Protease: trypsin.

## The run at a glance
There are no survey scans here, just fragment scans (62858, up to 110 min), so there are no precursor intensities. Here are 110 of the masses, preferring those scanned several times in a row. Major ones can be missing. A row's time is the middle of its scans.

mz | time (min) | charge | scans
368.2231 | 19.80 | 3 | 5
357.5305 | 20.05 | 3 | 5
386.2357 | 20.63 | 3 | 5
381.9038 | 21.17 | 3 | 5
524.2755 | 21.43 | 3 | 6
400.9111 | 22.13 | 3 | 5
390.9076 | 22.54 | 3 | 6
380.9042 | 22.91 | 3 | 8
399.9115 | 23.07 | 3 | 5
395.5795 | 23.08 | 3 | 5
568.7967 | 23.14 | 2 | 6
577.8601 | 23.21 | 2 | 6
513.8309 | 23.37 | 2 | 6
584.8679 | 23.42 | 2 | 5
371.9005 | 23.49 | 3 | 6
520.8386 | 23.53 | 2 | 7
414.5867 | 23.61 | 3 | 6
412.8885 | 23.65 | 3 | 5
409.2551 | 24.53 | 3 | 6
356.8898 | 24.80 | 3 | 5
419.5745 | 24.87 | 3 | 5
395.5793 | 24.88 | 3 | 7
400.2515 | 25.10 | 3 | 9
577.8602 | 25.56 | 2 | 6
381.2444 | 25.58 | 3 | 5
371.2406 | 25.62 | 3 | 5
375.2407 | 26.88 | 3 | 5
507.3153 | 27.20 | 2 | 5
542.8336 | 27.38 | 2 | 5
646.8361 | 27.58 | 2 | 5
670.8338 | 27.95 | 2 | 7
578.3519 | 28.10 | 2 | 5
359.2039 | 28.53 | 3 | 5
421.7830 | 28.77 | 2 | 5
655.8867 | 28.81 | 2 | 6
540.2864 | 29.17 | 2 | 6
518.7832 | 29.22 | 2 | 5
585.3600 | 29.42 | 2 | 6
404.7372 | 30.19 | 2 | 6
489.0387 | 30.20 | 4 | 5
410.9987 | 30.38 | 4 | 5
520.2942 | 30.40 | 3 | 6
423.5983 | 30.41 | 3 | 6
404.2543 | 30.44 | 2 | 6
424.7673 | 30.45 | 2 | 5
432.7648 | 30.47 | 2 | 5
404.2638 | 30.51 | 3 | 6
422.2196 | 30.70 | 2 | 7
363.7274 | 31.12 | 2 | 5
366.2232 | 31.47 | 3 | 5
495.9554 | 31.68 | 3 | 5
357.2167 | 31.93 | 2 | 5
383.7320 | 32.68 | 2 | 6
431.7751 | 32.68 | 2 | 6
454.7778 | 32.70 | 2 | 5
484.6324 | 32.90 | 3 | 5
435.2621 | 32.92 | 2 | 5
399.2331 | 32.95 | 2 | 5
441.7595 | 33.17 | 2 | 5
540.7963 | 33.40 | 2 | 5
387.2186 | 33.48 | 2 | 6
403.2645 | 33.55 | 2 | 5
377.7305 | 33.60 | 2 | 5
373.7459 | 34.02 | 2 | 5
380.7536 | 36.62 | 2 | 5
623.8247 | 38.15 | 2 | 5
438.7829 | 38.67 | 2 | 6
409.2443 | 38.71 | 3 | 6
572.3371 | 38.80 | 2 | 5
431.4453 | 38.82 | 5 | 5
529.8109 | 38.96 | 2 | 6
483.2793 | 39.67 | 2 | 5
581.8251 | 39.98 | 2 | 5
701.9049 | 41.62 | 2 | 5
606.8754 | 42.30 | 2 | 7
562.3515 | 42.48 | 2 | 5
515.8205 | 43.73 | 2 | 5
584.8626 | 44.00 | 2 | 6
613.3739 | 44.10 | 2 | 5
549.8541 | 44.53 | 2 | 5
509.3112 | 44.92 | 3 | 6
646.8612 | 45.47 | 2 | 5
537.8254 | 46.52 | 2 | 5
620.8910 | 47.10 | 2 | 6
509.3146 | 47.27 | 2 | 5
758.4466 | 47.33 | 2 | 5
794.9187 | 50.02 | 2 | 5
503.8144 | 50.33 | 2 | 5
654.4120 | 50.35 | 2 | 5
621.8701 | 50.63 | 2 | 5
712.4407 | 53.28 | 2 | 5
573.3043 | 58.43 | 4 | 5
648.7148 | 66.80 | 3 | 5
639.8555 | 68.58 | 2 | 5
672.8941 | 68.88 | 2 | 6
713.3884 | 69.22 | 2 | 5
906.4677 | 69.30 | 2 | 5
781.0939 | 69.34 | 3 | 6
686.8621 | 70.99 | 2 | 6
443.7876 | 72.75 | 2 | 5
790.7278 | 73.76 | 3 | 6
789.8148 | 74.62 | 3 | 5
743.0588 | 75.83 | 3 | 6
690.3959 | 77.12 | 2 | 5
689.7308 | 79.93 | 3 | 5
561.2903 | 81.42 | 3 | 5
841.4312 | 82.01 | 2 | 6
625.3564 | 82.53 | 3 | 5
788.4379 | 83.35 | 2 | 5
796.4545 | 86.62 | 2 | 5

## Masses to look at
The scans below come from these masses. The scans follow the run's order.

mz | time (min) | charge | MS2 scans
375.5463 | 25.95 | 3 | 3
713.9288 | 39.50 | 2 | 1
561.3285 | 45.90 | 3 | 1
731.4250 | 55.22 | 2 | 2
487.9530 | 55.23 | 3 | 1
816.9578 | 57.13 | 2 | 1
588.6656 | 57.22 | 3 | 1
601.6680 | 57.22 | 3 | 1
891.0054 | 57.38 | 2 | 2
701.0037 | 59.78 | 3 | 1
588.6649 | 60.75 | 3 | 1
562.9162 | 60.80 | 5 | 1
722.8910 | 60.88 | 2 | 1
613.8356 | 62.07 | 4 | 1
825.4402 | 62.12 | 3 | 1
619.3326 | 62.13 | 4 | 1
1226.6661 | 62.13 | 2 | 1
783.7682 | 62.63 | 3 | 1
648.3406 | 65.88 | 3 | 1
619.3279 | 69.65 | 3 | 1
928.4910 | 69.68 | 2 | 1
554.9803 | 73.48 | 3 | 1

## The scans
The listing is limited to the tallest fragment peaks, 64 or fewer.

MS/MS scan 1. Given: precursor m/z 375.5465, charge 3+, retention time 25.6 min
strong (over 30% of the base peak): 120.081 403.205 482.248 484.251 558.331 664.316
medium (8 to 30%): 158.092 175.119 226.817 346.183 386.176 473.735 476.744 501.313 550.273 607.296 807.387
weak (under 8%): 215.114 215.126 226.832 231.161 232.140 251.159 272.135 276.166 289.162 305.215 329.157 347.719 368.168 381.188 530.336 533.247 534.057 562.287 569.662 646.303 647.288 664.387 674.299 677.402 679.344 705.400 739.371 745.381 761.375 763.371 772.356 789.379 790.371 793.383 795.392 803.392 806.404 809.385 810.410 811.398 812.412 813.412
Top candidate: [TMTpro]-RGGFGGGGR (99%)
Ion assignments:
imm. F	120.081
y1-NH3+	158.092
y1+	175.119
y2-NH3+	215.114
b1++	231.161
y2+	232.140
b2-NH3++	251.159
y3-NH3+	272.135
y3+	289.162
tag ion	305.215
y4-NH3+	329.157
y4+	346.183
y5-NH3+	386.176
y5+	403.205
b2-NH3+	501.313
y6-NH3+	533.247
y6+	550.273
b3-NH3+	558.331
y7+	607.296
y8-NH3+	647.288
y8+	664.316
b4-NH3+	705.400

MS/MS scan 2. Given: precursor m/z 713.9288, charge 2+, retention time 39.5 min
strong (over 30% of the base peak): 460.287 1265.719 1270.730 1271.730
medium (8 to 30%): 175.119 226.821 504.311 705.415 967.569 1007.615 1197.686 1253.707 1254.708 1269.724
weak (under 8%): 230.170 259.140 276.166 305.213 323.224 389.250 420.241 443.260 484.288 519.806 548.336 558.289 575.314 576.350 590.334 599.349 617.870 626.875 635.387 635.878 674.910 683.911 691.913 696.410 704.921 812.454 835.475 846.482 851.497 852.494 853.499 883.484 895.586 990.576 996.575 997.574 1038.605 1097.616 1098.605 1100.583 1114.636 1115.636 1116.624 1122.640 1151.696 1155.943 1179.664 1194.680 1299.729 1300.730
Top candidate: [TMTpro]-DK[TMTpro]DALTR (99%)
Ion assignments:
y1+	175.119
y2-NH3+	259.140
y2+	276.166
tag ion	305.213
y3+	389.250
b1+	420.241
y4-NH3+	443.260
y4+	460.287
y6++	504.311
b4++	519.806
y5-NH3+	558.289
y5+	575.314
b5++	576.350
b6-H2O++	617.870
b6++	626.875
parent-H2O++	704.921
parent-NH3++	705.415
b3+	967.569
y6+	1007.615
b4+	1038.605
b5+	1151.696

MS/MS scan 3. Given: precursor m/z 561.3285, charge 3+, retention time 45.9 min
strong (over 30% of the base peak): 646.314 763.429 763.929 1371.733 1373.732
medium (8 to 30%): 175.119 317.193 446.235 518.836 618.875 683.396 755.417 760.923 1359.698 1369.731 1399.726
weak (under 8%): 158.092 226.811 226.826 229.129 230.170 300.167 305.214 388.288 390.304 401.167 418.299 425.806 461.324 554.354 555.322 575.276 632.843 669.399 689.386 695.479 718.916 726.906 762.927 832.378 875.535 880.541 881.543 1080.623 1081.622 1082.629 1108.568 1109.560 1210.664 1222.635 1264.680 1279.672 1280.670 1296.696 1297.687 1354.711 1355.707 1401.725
Top candidate: [TMTpro]-IK[TMTpro]ADAEEAAR (99%)
Ion assignments:
y1-NH3+	158.092
y1+	175.119
y2-NH3+	229.129
y3-NH3+	300.167
tag ion	305.214
y3+	317.193
a1+	390.304
int(AEEA)	401.167
b1+	418.299
b2++	425.806
y4+	446.235
b3++	461.324
b4++	518.836
b5++	554.354
parent-H2O+++	555.322
y5+	575.276
b6++	618.875
y9++	632.843
y6+	646.314
b7++	683.396
b8++	718.916
y8+	832.378
y9+	1264.680

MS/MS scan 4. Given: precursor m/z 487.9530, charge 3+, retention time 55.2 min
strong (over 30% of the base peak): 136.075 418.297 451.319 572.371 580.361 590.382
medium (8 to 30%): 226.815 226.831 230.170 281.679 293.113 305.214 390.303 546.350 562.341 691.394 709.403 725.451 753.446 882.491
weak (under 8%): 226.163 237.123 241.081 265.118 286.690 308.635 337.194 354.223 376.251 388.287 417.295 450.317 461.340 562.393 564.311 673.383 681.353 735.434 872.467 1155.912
Top candidate: [TMTpro]-LATYEEK[TMTpro] (98%)
Ion assignments:
imm. Y	136.075
y1++	226.163
int(TY-CO)	237.123
int(TY)	265.118
y2-H2O++	281.679
int(YE)	293.113
tag ion	305.214
a1+	390.303
b1+	418.297
y1+	451.319
a2+	461.340
b3-H2O+	572.371
y2+	580.361
b3+	590.382
y3-H2O+	691.394
y3+	709.403
a4+	725.451
b4-H2O+	735.434
b4+	753.446
y4+	872.467
b5+	882.491

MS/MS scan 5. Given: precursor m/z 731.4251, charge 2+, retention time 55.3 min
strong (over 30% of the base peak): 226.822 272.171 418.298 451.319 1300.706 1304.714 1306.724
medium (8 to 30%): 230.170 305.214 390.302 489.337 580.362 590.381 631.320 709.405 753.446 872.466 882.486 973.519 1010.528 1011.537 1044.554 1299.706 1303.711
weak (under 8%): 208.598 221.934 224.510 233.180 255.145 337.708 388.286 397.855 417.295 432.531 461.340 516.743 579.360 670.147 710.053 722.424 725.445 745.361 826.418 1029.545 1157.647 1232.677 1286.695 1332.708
The same neutral mass as scan 4, in a different charge state and at about the same time. The peaks in common include that scan's b1+, b3+, b4+, b5+, y1+, y2+, y3+ and y4+.
Top candidate: [TMTpro]-LATYEEK[TMTpro] (99%)
Ion assignments:
tag ion	305.214
a1+	390.302
b1+	418.298
y1+	451.319
a2+	461.340
b2+	489.337
y2+	580.362
b3+	590.381
y3+	709.405
parent-H2O++	722.424
b4+	753.446
y4+	872.466
b5+	882.486
y5+	973.519
b6+	1011.537
y6+	1044.554

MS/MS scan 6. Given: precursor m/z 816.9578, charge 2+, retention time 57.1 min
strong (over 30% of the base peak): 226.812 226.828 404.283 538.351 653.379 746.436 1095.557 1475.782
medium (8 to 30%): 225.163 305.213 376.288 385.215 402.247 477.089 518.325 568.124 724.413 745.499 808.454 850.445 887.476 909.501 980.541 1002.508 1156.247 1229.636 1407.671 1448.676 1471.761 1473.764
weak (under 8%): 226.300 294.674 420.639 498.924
Top candidate: [TMTpro]-VNIDYAN[Deamidated]SK[TMTpro] (99%)
Ion assignments:
tag ion	305.213
a1+	376.288
b1+	404.283
b2+	518.325
y2+	538.351
y3+	653.379
y4+	724.413
b4+	746.436
parent-NH3++	808.454
y5+	887.476
b5+	909.501
b6+	980.541
y6+	1002.508
b7+	1095.557
y8+	1229.636

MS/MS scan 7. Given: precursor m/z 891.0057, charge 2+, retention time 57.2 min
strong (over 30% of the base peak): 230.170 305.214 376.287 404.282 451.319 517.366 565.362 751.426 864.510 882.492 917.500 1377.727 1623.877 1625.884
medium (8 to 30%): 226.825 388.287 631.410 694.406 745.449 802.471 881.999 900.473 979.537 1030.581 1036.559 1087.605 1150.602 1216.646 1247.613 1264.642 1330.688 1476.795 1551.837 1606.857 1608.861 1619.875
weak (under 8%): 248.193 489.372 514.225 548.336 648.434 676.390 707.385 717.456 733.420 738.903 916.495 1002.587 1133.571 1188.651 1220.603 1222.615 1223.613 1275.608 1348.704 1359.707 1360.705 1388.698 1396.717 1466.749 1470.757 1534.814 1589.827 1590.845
Top candidate: [TMTpro]-VLNNGDLGENK[TMTpro] (99%)
Ion assignments:
tag ion	305.214
a1+	376.287
b1+	404.282
y1+	451.319
a2+	489.372
b2+	517.366
y2-NH3+	548.336
y2+	565.362
b3+	631.410
y3-H2O+	676.390
y3+	694.406
a4+	717.456
y4-H2O+	733.420
b4+	745.449
y4+	751.426
b5+	802.471
y5+	864.510
parent-H2O++	881.999
parent-NH3++	882.492
b6-NH3+	900.473
b6+	917.500
y6+	979.537
a7+	1002.587
b7+	1030.581
y7+	1036.559
b8+	1087.605
y8-NH3+	1133.571
y8+	1150.602
a9+	1188.651
b9+	1216.646
y9-NH3+	1247.613
y9+	1264.642
b10+	1330.688
y10-H2O+	1359.707
y10-NH3+	1360.705
y10+	1377.727

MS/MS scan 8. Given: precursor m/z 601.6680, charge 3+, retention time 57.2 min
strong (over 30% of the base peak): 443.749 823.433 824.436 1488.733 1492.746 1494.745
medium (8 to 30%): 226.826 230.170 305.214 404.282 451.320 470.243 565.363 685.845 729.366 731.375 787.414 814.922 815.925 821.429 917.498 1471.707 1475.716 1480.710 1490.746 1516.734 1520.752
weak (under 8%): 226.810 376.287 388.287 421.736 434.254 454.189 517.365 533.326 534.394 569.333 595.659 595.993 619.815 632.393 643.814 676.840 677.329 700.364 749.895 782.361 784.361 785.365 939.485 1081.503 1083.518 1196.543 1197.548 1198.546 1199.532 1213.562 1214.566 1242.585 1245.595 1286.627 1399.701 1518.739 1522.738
Relative to scan 7, the neutral mass is about 21.99 Da heavier. Recurring here: that scan's b1+, b2+, b6+, y1+ and y2+. Shifted by that mass: scan 7's y9+ to 1286.627, y10+ to 1399.701.
Top candidate: [TMTpro]-VLNNGDLGENK[TMTpro] + a sodium ion in place of a proton (+21.982 Da) (site open) (90%)
Ion assignments:
tag ion	305.214
a1+	376.287
b1+	404.282
y5++	443.749
y1+	451.320
b2+	517.365
y2+	565.363
parent-H2O+++	595.659
parent-NH3+++	595.993
y9++	643.814
y10++	700.364
b6+	917.498
y9+	1286.627
y10+	1399.701

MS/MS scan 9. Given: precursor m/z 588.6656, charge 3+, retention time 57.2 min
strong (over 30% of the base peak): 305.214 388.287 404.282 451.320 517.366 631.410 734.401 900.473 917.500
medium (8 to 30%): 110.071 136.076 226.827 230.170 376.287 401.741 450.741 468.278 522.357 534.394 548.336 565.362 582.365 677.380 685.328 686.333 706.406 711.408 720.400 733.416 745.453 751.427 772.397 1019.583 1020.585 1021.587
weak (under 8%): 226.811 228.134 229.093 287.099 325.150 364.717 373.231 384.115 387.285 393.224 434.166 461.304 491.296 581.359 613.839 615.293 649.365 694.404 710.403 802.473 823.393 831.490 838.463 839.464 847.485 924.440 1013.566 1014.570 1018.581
Top candidate: unidentified

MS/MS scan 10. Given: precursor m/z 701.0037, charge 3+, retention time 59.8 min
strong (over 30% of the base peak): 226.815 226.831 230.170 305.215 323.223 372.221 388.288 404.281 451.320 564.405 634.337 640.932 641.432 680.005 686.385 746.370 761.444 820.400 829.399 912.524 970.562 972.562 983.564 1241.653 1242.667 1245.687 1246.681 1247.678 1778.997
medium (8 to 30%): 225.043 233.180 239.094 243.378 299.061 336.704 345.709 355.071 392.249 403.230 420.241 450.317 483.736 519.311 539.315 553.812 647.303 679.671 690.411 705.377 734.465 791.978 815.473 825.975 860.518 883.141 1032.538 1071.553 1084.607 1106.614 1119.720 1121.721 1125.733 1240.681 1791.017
Top candidate: [TMTpro]-SFFVGNDHM[Oxidation]VEDVER (90%)
Ion assignments:
tag ion	305.215
b1+	392.249
y3+	403.230
b2+	539.315
y5+	647.303
parent-CH4SO+++	679.671
parent-CH4SO+++ M+1	680.005
b3+	686.385
y6+	746.370
b7+	1071.553
Probably co-isolated: [TMTpro]-VQGTAVSATAPTAAGQVLR/3 at m/z 701.40, with b4+ 690.411, y8+ 815.473, b6+ 860.518, y9+ 912.524, y10+ 983.564, y11+ 1084.607

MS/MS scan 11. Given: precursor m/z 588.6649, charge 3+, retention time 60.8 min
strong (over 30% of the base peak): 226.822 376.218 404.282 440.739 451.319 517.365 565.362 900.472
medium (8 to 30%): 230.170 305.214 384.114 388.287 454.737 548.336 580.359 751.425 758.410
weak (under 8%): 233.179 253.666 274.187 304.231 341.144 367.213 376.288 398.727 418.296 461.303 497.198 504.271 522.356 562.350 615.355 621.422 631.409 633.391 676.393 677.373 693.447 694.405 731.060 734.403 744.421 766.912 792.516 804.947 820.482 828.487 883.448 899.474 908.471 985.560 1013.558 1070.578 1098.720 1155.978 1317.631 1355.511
Against scan 7, this peptide measures about 17.02 Da lighter. The peaks in common include scan 7's b1+, b2+, b3+, y1+, y2+, y3+ and y4+. Moved by the same mass: scan 7's b6+ to 900.472, b7+ to 1013.558, b8+ to 1070.578.
Top candidate: [TMTpro]-VLNN[Ammonia-loss]GDLGENK[TMTpro] (70%)
Ion assignments:
tag ion	305.214
y4-H2O++	367.213
y4++	376.218
a1+	376.288
int(NN[Ammonia-loss]GD)	384.114
b1+	404.282
y1+	451.319
b2+	517.365
y2-NH3+	548.336
y2+	565.362
b3+	631.409
y3-H2O+	676.393
y3-NH3+	677.373
y3+	694.405
y4-NH3+	734.403
y4+	751.425
b6-NH3+	883.448
b6+	900.472
a7+	985.560
b7+	1013.558
b8+	1070.578

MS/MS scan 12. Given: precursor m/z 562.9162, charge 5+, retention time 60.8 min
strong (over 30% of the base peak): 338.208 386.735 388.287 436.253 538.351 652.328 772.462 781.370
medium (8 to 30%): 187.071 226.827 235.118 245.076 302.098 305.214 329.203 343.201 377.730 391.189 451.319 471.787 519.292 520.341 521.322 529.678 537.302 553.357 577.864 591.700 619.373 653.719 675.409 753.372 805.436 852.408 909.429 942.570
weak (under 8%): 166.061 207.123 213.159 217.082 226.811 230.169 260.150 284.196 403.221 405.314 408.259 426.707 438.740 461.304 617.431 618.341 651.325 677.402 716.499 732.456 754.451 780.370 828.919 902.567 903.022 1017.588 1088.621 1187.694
Top candidate: [TMTpro]-MTDEAGEDAK[TMTpro]LVAVPHSK[TMTpro] (99%)
Ion assignments:
int(GE)	187.071
int(PH-CO)	207.123
int(LV)	213.159
int(TD)	217.082
int(PH)	235.118
int(DE)	245.076
int(LVA)	284.196
int(GED)	302.098
tag ion	305.214
y3-H2O++	329.203
y3++	338.208
y4-H2O++	377.730
y4++	386.735
a1+	408.259
b1+	436.253
y1+	451.319
y6++	471.787
b2-H2O+	519.292
y2-H2O+	520.341
y7++	521.322
y9+++	529.678
b2+	537.302
y2+	538.351
y10+++	553.357
y8++	577.864
y11+++	591.700
int(AK[TMTpro]L)	617.431
int(DAK[TMTpro])	619.373
b3+	652.328
y13+++	653.719
y3+	675.409
y14+++	677.402
int(AK[TMTpro]LV)	716.499
int(DAK[TMTpro]L)	732.456
a4+	753.372
y4-H2O+	754.451
y4+	772.462
b4+	781.370
b10++	828.919
b5+	852.408
b6+	909.429
y6+	942.570

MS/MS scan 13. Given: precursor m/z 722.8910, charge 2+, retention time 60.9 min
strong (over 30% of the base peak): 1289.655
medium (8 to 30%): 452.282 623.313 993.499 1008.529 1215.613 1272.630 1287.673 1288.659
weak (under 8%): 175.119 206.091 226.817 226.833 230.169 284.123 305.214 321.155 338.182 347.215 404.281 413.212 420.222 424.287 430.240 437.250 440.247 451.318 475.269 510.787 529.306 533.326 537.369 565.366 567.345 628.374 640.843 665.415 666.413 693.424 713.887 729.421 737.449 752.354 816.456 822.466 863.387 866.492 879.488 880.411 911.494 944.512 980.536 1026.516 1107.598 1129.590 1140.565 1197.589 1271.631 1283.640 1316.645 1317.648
Top candidate: [TMTpro]-FIQEGEVYR (99%)
Ion assignments:
y1+	175.119
tag ion	305.214
y2-NH3+	321.155
y2+	338.182
y3-NH3+	420.222
a1+	424.287
y3+	437.250
b1+	452.282
a2+	537.369
b2+	565.366
y5+	623.313
b3+	693.424
parent-H2O++	713.887
y6+	752.354
b4+	822.466
y7-NH3+	863.387
b5+	879.488
y7+	880.411
a6+	980.536
y8+	993.499
b6+	1008.529
b7+	1107.598
Probably co-isolated: [TMTpro]-VYVAETAGQGASTVVPSRA/3 at m/z 723.06, with y4+ 430.240, y5+ 529.306, b2+ 567.345, y6+ 628.374, b3+ 666.413, y7+ 729.421, b4+ 737.449, y8+ 816.456, b5+ 866.492, y10+ 944.512, y12+ 1129.590

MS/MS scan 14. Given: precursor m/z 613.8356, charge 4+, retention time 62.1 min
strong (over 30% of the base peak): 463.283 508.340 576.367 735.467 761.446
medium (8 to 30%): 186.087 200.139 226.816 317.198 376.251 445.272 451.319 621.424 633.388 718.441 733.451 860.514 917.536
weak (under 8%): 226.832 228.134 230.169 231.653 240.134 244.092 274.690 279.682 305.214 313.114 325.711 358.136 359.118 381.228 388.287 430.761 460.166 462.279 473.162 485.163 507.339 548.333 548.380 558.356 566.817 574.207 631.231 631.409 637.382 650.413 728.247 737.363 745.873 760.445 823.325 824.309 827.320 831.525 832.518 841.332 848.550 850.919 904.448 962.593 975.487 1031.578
Top candidate: [TMTpro]-ASIGQVGNTDNENINLGK[TMTpro] (99%)
Ion assignments:
int(GQ)	186.087
int(QV-CO)	200.139
int(QV)	228.134
int(NE)	244.092
tag ion	305.214
int(NEN)	358.136
int(DNE)	359.118
b1+	376.251
b2-H2O+	445.272
y1+	451.319
int(TDNE)	460.166
b2+	463.283
int(DNEN)	473.162
y2+	508.340
b3-H2O+	558.356
b3+	576.367
y3+	621.424
b4+	633.388
y4-NH3+	718.441
a5+	733.451
y4+	735.467
b5+	761.446
y5-NH3+	831.525
a6+	832.518
y5+	848.550
b6+	860.514
b7+	917.536
y6+	962.593
b8+	1031.578

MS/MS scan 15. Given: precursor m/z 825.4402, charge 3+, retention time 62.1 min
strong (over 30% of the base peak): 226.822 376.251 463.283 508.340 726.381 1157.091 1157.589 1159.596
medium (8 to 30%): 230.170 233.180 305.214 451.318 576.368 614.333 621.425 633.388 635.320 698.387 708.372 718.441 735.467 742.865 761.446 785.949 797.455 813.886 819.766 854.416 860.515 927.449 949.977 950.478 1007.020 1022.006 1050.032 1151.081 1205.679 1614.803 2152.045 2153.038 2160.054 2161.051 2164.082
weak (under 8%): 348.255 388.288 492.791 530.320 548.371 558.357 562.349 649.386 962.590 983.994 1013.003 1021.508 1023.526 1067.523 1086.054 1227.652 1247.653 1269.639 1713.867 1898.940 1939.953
Compared with scan 14, this peptide measures about 21.99 Da heavier. Shared peaks include scan 14's b4+, b5+, b6+, y1+, y2+, y3+, y4+ and y6+.
Top candidate: [TMTpro]-ASIGQVGNTDNENINLGK[TMTpro] plus a sodium ion in place of a proton (+21.982 Da), site not determined (90%)
Ion assignments:
tag ion	305.214
a1+	348.255
b1+	376.251
y1+	451.318
b2+	463.283
y2+	508.340
a3+	548.371
b3-H2O+	558.357
b3+	576.368
y8++	614.333
y3+	621.425
b4+	633.388
y4-NH3+	718.441
y4+	735.467
b5+	761.446
parent-NH3+++	819.766
b6+	860.515
y15++	949.977
y15++ M+1	950.478
y6+	962.590
y17++	1050.032
y8+	1227.652
b10+	1247.653
y12+	1614.803
y13+	1713.867
y15+	1898.940

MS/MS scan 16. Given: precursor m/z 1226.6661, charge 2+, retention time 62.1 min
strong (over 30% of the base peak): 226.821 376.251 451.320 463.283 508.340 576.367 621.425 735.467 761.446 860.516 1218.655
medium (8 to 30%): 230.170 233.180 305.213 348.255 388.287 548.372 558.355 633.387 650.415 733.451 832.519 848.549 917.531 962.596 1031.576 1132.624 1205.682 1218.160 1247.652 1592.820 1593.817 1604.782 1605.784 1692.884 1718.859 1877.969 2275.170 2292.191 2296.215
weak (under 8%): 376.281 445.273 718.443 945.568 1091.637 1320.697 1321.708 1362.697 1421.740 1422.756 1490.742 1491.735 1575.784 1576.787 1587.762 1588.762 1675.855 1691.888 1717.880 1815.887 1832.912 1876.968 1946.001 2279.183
Same neutral mass as scan 14, in a different charge state and at about the same time. Recurring here: that scan's b7+, b8+, y1+, y2+, y3+, y4+, y5+ and y6+.
Top candidate: [TMTpro]-ASIGQVGNTDNENINLGK[TMTpro] (99%)
Ion assignments:
tag ion	305.213
a1+	348.255
b1+	376.251
b2-H2O+	445.273
y1+	451.320
b2+	463.283
y2+	508.340
a3+	548.372
b3-H2O+	558.355
b3+	576.367
y3+	621.425
b4+	633.387
y4-NH3+	718.443
a5+	733.451
y4+	735.467
b5+	761.446
a6+	832.519
y5+	848.549
b6+	860.516
b7+	917.531
y6-NH3+	945.568
y6+	962.596
b8+	1031.576
y7+	1091.637
b9+	1132.624
y8+	1205.682
parent-NH3++	1218.160
parent-NH3++ M+1	1218.655
b10+	1247.652
y9+	1320.697
y9+ M+1	1321.708
y10+	1421.740
b12+	1490.742
b12+ M+1	1491.735
y12-NH3+	1575.784
a13+	1576.787
b13-NH3+	1587.762
b13-NH3+ M+1	1588.762
y12+	1592.820
y12+ M+1	1593.817
b13+	1604.782
b13+ M+1	1605.784
y13+	1691.888
y13+ M+1	1692.884
b14+	1717.880
y15+	1876.968

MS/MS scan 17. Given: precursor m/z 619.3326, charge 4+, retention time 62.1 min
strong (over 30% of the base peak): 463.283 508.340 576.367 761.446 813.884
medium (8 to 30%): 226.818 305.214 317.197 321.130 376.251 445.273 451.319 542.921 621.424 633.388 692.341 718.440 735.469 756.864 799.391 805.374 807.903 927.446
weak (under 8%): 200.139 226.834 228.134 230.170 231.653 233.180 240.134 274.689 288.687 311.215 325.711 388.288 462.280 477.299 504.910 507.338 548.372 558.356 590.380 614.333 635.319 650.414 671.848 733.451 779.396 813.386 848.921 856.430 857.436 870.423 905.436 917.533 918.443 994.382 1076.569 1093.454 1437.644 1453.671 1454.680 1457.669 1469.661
The same neutral mass as scan 15, at another charge and at about the same time. A modification may sit on another residue here, which would move the fragments between the two sites. The peaks in common include that scan's b2+, b3+, b4+, b5+, y1+, y2+, y3+ and y4+.
Top candidate: [TMTpro]-ASIGQVGNTDNENINLGK[TMTpro] and a sodium ion in place of a proton (+21.982 Da), position not fixed by the fragments (90%)
Ion assignments:
int(QV-CO)	200.139
int(QV)	228.134
tag ion	305.214
y3++	311.215
b1+	376.251
b2-H2O+	445.273
y1+	451.319
b2+	463.283
y2+	508.340
a3+	548.372
b3-H2O+	558.356
b3+	576.367
y3+	621.424
b4+	633.388
y9++	671.848
y4-NH3+	718.440
a5+	733.451
y4+	735.469
b5+	761.446
y11++	779.396
y12-NH3++	799.391
y12++	807.903
y13-NH3++	848.921
y13++	857.436
b7+	917.533

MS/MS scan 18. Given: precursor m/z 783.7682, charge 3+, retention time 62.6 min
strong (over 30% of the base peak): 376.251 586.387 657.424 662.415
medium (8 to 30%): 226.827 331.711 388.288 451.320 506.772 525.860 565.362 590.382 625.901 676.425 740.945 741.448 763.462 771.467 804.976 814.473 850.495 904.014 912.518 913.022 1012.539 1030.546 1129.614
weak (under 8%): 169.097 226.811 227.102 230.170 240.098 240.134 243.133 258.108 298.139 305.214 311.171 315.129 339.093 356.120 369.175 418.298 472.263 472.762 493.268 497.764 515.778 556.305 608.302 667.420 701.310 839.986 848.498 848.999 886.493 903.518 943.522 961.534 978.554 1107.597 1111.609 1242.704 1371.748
Top candidate: [TMTpro]-APLANN[Deamidated]GSVLEQSTPNK[TMTpro] (99%)
Ion assignments:
int(EQ-H2O)	240.098
int(LE)	243.133
int(EQ)	258.108
tag ion	305.214
y3++	331.711
b1+	376.251
y1+	451.320
y2+	565.362
b3+	586.387
b4+	657.424
y3+	662.415
y4+	763.462
b5+	771.467
y5+	850.495
b6+	886.493
b7+	943.522
y6-NH3+	961.534
y6+	978.554
b8-H2O+	1012.539
b8+	1030.546
y7+	1107.597
b9-H2O+	1111.609
b9+	1129.614
b10+	1242.704
b11+	1371.748

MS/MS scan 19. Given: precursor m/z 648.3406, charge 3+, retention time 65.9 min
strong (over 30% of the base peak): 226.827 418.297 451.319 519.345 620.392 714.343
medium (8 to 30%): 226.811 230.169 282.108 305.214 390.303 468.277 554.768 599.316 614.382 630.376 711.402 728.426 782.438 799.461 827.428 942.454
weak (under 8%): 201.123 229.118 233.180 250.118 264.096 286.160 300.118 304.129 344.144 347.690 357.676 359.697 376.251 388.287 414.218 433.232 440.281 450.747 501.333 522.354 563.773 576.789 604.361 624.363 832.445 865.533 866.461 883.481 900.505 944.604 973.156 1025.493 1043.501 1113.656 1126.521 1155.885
Top candidate: [TMTpro]-YMDIDTTANYK[TMTpro] (99%)
Ion assignments:
int(DI-CO)	201.123
int(DI)	229.118
tag ion	305.214
int(DID)	344.144
a1+	440.281
y1+	451.319
b1+	468.277
b2+	599.316
y2+	614.382
y3-NH3+	711.402
b3+	714.343
y3+	728.426
y4-NH3+	782.438
y4+	799.461
b4+	827.428
y5-NH3+	883.481
y5+	900.505
b5+	942.454
b6-H2O+	1025.493
b6+	1043.501

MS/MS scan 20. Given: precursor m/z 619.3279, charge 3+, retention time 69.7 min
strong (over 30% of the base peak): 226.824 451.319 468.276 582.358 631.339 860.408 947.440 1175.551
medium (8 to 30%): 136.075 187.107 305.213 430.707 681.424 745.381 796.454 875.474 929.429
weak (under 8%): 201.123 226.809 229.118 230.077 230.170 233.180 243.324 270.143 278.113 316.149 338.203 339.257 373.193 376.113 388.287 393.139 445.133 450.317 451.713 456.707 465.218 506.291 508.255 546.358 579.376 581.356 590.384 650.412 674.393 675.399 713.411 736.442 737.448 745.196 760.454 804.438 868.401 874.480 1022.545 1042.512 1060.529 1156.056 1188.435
Top candidate: [TMTpro]-YYNDSLDVMK[TMTpro] (99%)
Ion assignments:
imm. Y	136.075
int(SL)	201.123
int(LD)	229.118
int(ND)	230.077
int(YN)	278.113
tag ion	305.213
int(DSL)	316.149
int(YND)	393.139
y1+	451.319
b1+	468.276
y2+	582.358
b2+	631.339
y3+	681.424
b3+	745.381
y4+	796.454
b4+	860.408
b5-H2O+	929.429
b5+	947.440
b6-H2O+	1042.512
b6+	1060.529
b7+	1175.551
Probably co-isolated: [TMTpro]-QLEEAFVSAQK[TMTpro]/3 at m/z 620.02, with b2+ 546.358, y2+ 579.376, y3+ 650.412, b3+ 675.399, y4+ 737.448, b4+ 804.438, b5+ 875.474, b6+ 1022.545

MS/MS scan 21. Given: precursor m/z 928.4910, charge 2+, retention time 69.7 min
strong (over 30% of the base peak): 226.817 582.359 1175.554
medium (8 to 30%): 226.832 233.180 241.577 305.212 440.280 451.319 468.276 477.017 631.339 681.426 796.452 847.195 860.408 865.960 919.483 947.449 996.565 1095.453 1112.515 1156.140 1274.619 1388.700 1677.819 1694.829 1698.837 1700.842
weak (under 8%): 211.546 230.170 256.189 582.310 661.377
Same neutral mass as scan 20, in a different charge state and at about the same time. Recurring here: that scan's b2+, b4+, b5+, b7+, y1+, y2+, y3+ and y4+.
Top candidate: [TMTpro]-YYNDSLDVMK[TMTpro] (99%)
Ion assignments:
tag ion	305.212
a1+	440.280
y1+	451.319
b1+	468.276
y2+	582.359
b2+	631.339
y3+	681.426
y4+	796.452
b4+	860.408
parent-H2O++	919.483
b5+	947.449
y6+	996.565
b7+	1175.554
b8+	1274.619
y9+	1388.700

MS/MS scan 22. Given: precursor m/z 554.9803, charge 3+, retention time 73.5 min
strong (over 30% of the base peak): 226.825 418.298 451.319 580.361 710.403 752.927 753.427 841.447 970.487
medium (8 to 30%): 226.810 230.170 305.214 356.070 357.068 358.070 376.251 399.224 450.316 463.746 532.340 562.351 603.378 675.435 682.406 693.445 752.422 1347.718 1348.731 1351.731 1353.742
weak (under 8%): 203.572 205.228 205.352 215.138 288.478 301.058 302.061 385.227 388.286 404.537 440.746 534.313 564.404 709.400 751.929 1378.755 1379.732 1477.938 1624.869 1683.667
Top candidate: [TMTpro]-LYEMEIEK[TMTpro] (99%)
Ion assignments:
tag ion	305.214
b1+	418.298
y1+	451.319
y2-H2O+	562.351
y2+	580.361
y3-H2O+	675.435
a3+	682.406
y3+	693.445
b3+	710.403
b4+	841.447
b5+	970.487

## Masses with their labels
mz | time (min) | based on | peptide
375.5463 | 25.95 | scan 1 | [TMTpro]-RGGFGGGGR
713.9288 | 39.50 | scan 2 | [TMTpro]-DK[TMTpro]DALTR
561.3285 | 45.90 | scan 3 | [TMTpro]-IK[TMTpro]ADAEEAAR
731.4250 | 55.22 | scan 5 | [TMTpro]-LATYEEK[TMTpro]
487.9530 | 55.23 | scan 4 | [TMTpro]-LATYEEK[TMTpro]
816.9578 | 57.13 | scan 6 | [TMTpro]-VNIDYAN[Deamidated]SK[TMTpro]
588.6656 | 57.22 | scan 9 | unlabelled
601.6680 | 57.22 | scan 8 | [TMTpro]-VLNNGDLGENK[TMTpro] with a sodium ion in place of a proton (+21.982 Da); the site is not settled
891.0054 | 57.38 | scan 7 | [TMTpro]-VLNNGDLGENK[TMTpro]
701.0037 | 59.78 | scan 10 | [TMTpro]-SFFVGNDHM[Oxidation]VEDVER
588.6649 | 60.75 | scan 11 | [TMTpro]-VLNN[Ammonia-loss]GDLGENK[TMTpro] (uncertain)
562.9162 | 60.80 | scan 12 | [TMTpro]-MTDEAGEDAK[TMTpro]LVAVPHSK[TMTpro]
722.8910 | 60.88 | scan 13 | [TMTpro]-FIQEGEVYR
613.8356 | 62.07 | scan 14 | [TMTpro]-ASIGQVGNTDNENINLGK[TMTpro]
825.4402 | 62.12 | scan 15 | [TMTpro]-ASIGQVGNTDNENINLGK[TMTpro], carrying a sodium ion in place of a proton (+21.982 Da) at an undetermined site
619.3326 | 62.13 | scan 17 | [TMTpro]-ASIGQVGNTDNENINLGK[TMTpro] with a sodium ion in place of a proton (+21.982 Da); the site is not settled
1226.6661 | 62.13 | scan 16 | [TMTpro]-ASIGQVGNTDNENINLGK[TMTpro]
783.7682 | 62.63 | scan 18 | [TMTpro]-APLANN[Deamidated]GSVLEQSTPNK[TMTpro]
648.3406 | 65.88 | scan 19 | [TMTpro]-YMDIDTTANYK[TMTpro]
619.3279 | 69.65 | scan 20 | [TMTpro]-YYNDSLDVMK[TMTpro]
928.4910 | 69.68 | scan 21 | [TMTpro]-YYNDSLDVMK[TMTpro]
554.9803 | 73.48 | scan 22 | [TMTpro]-LYEMEIEK[TMTpro]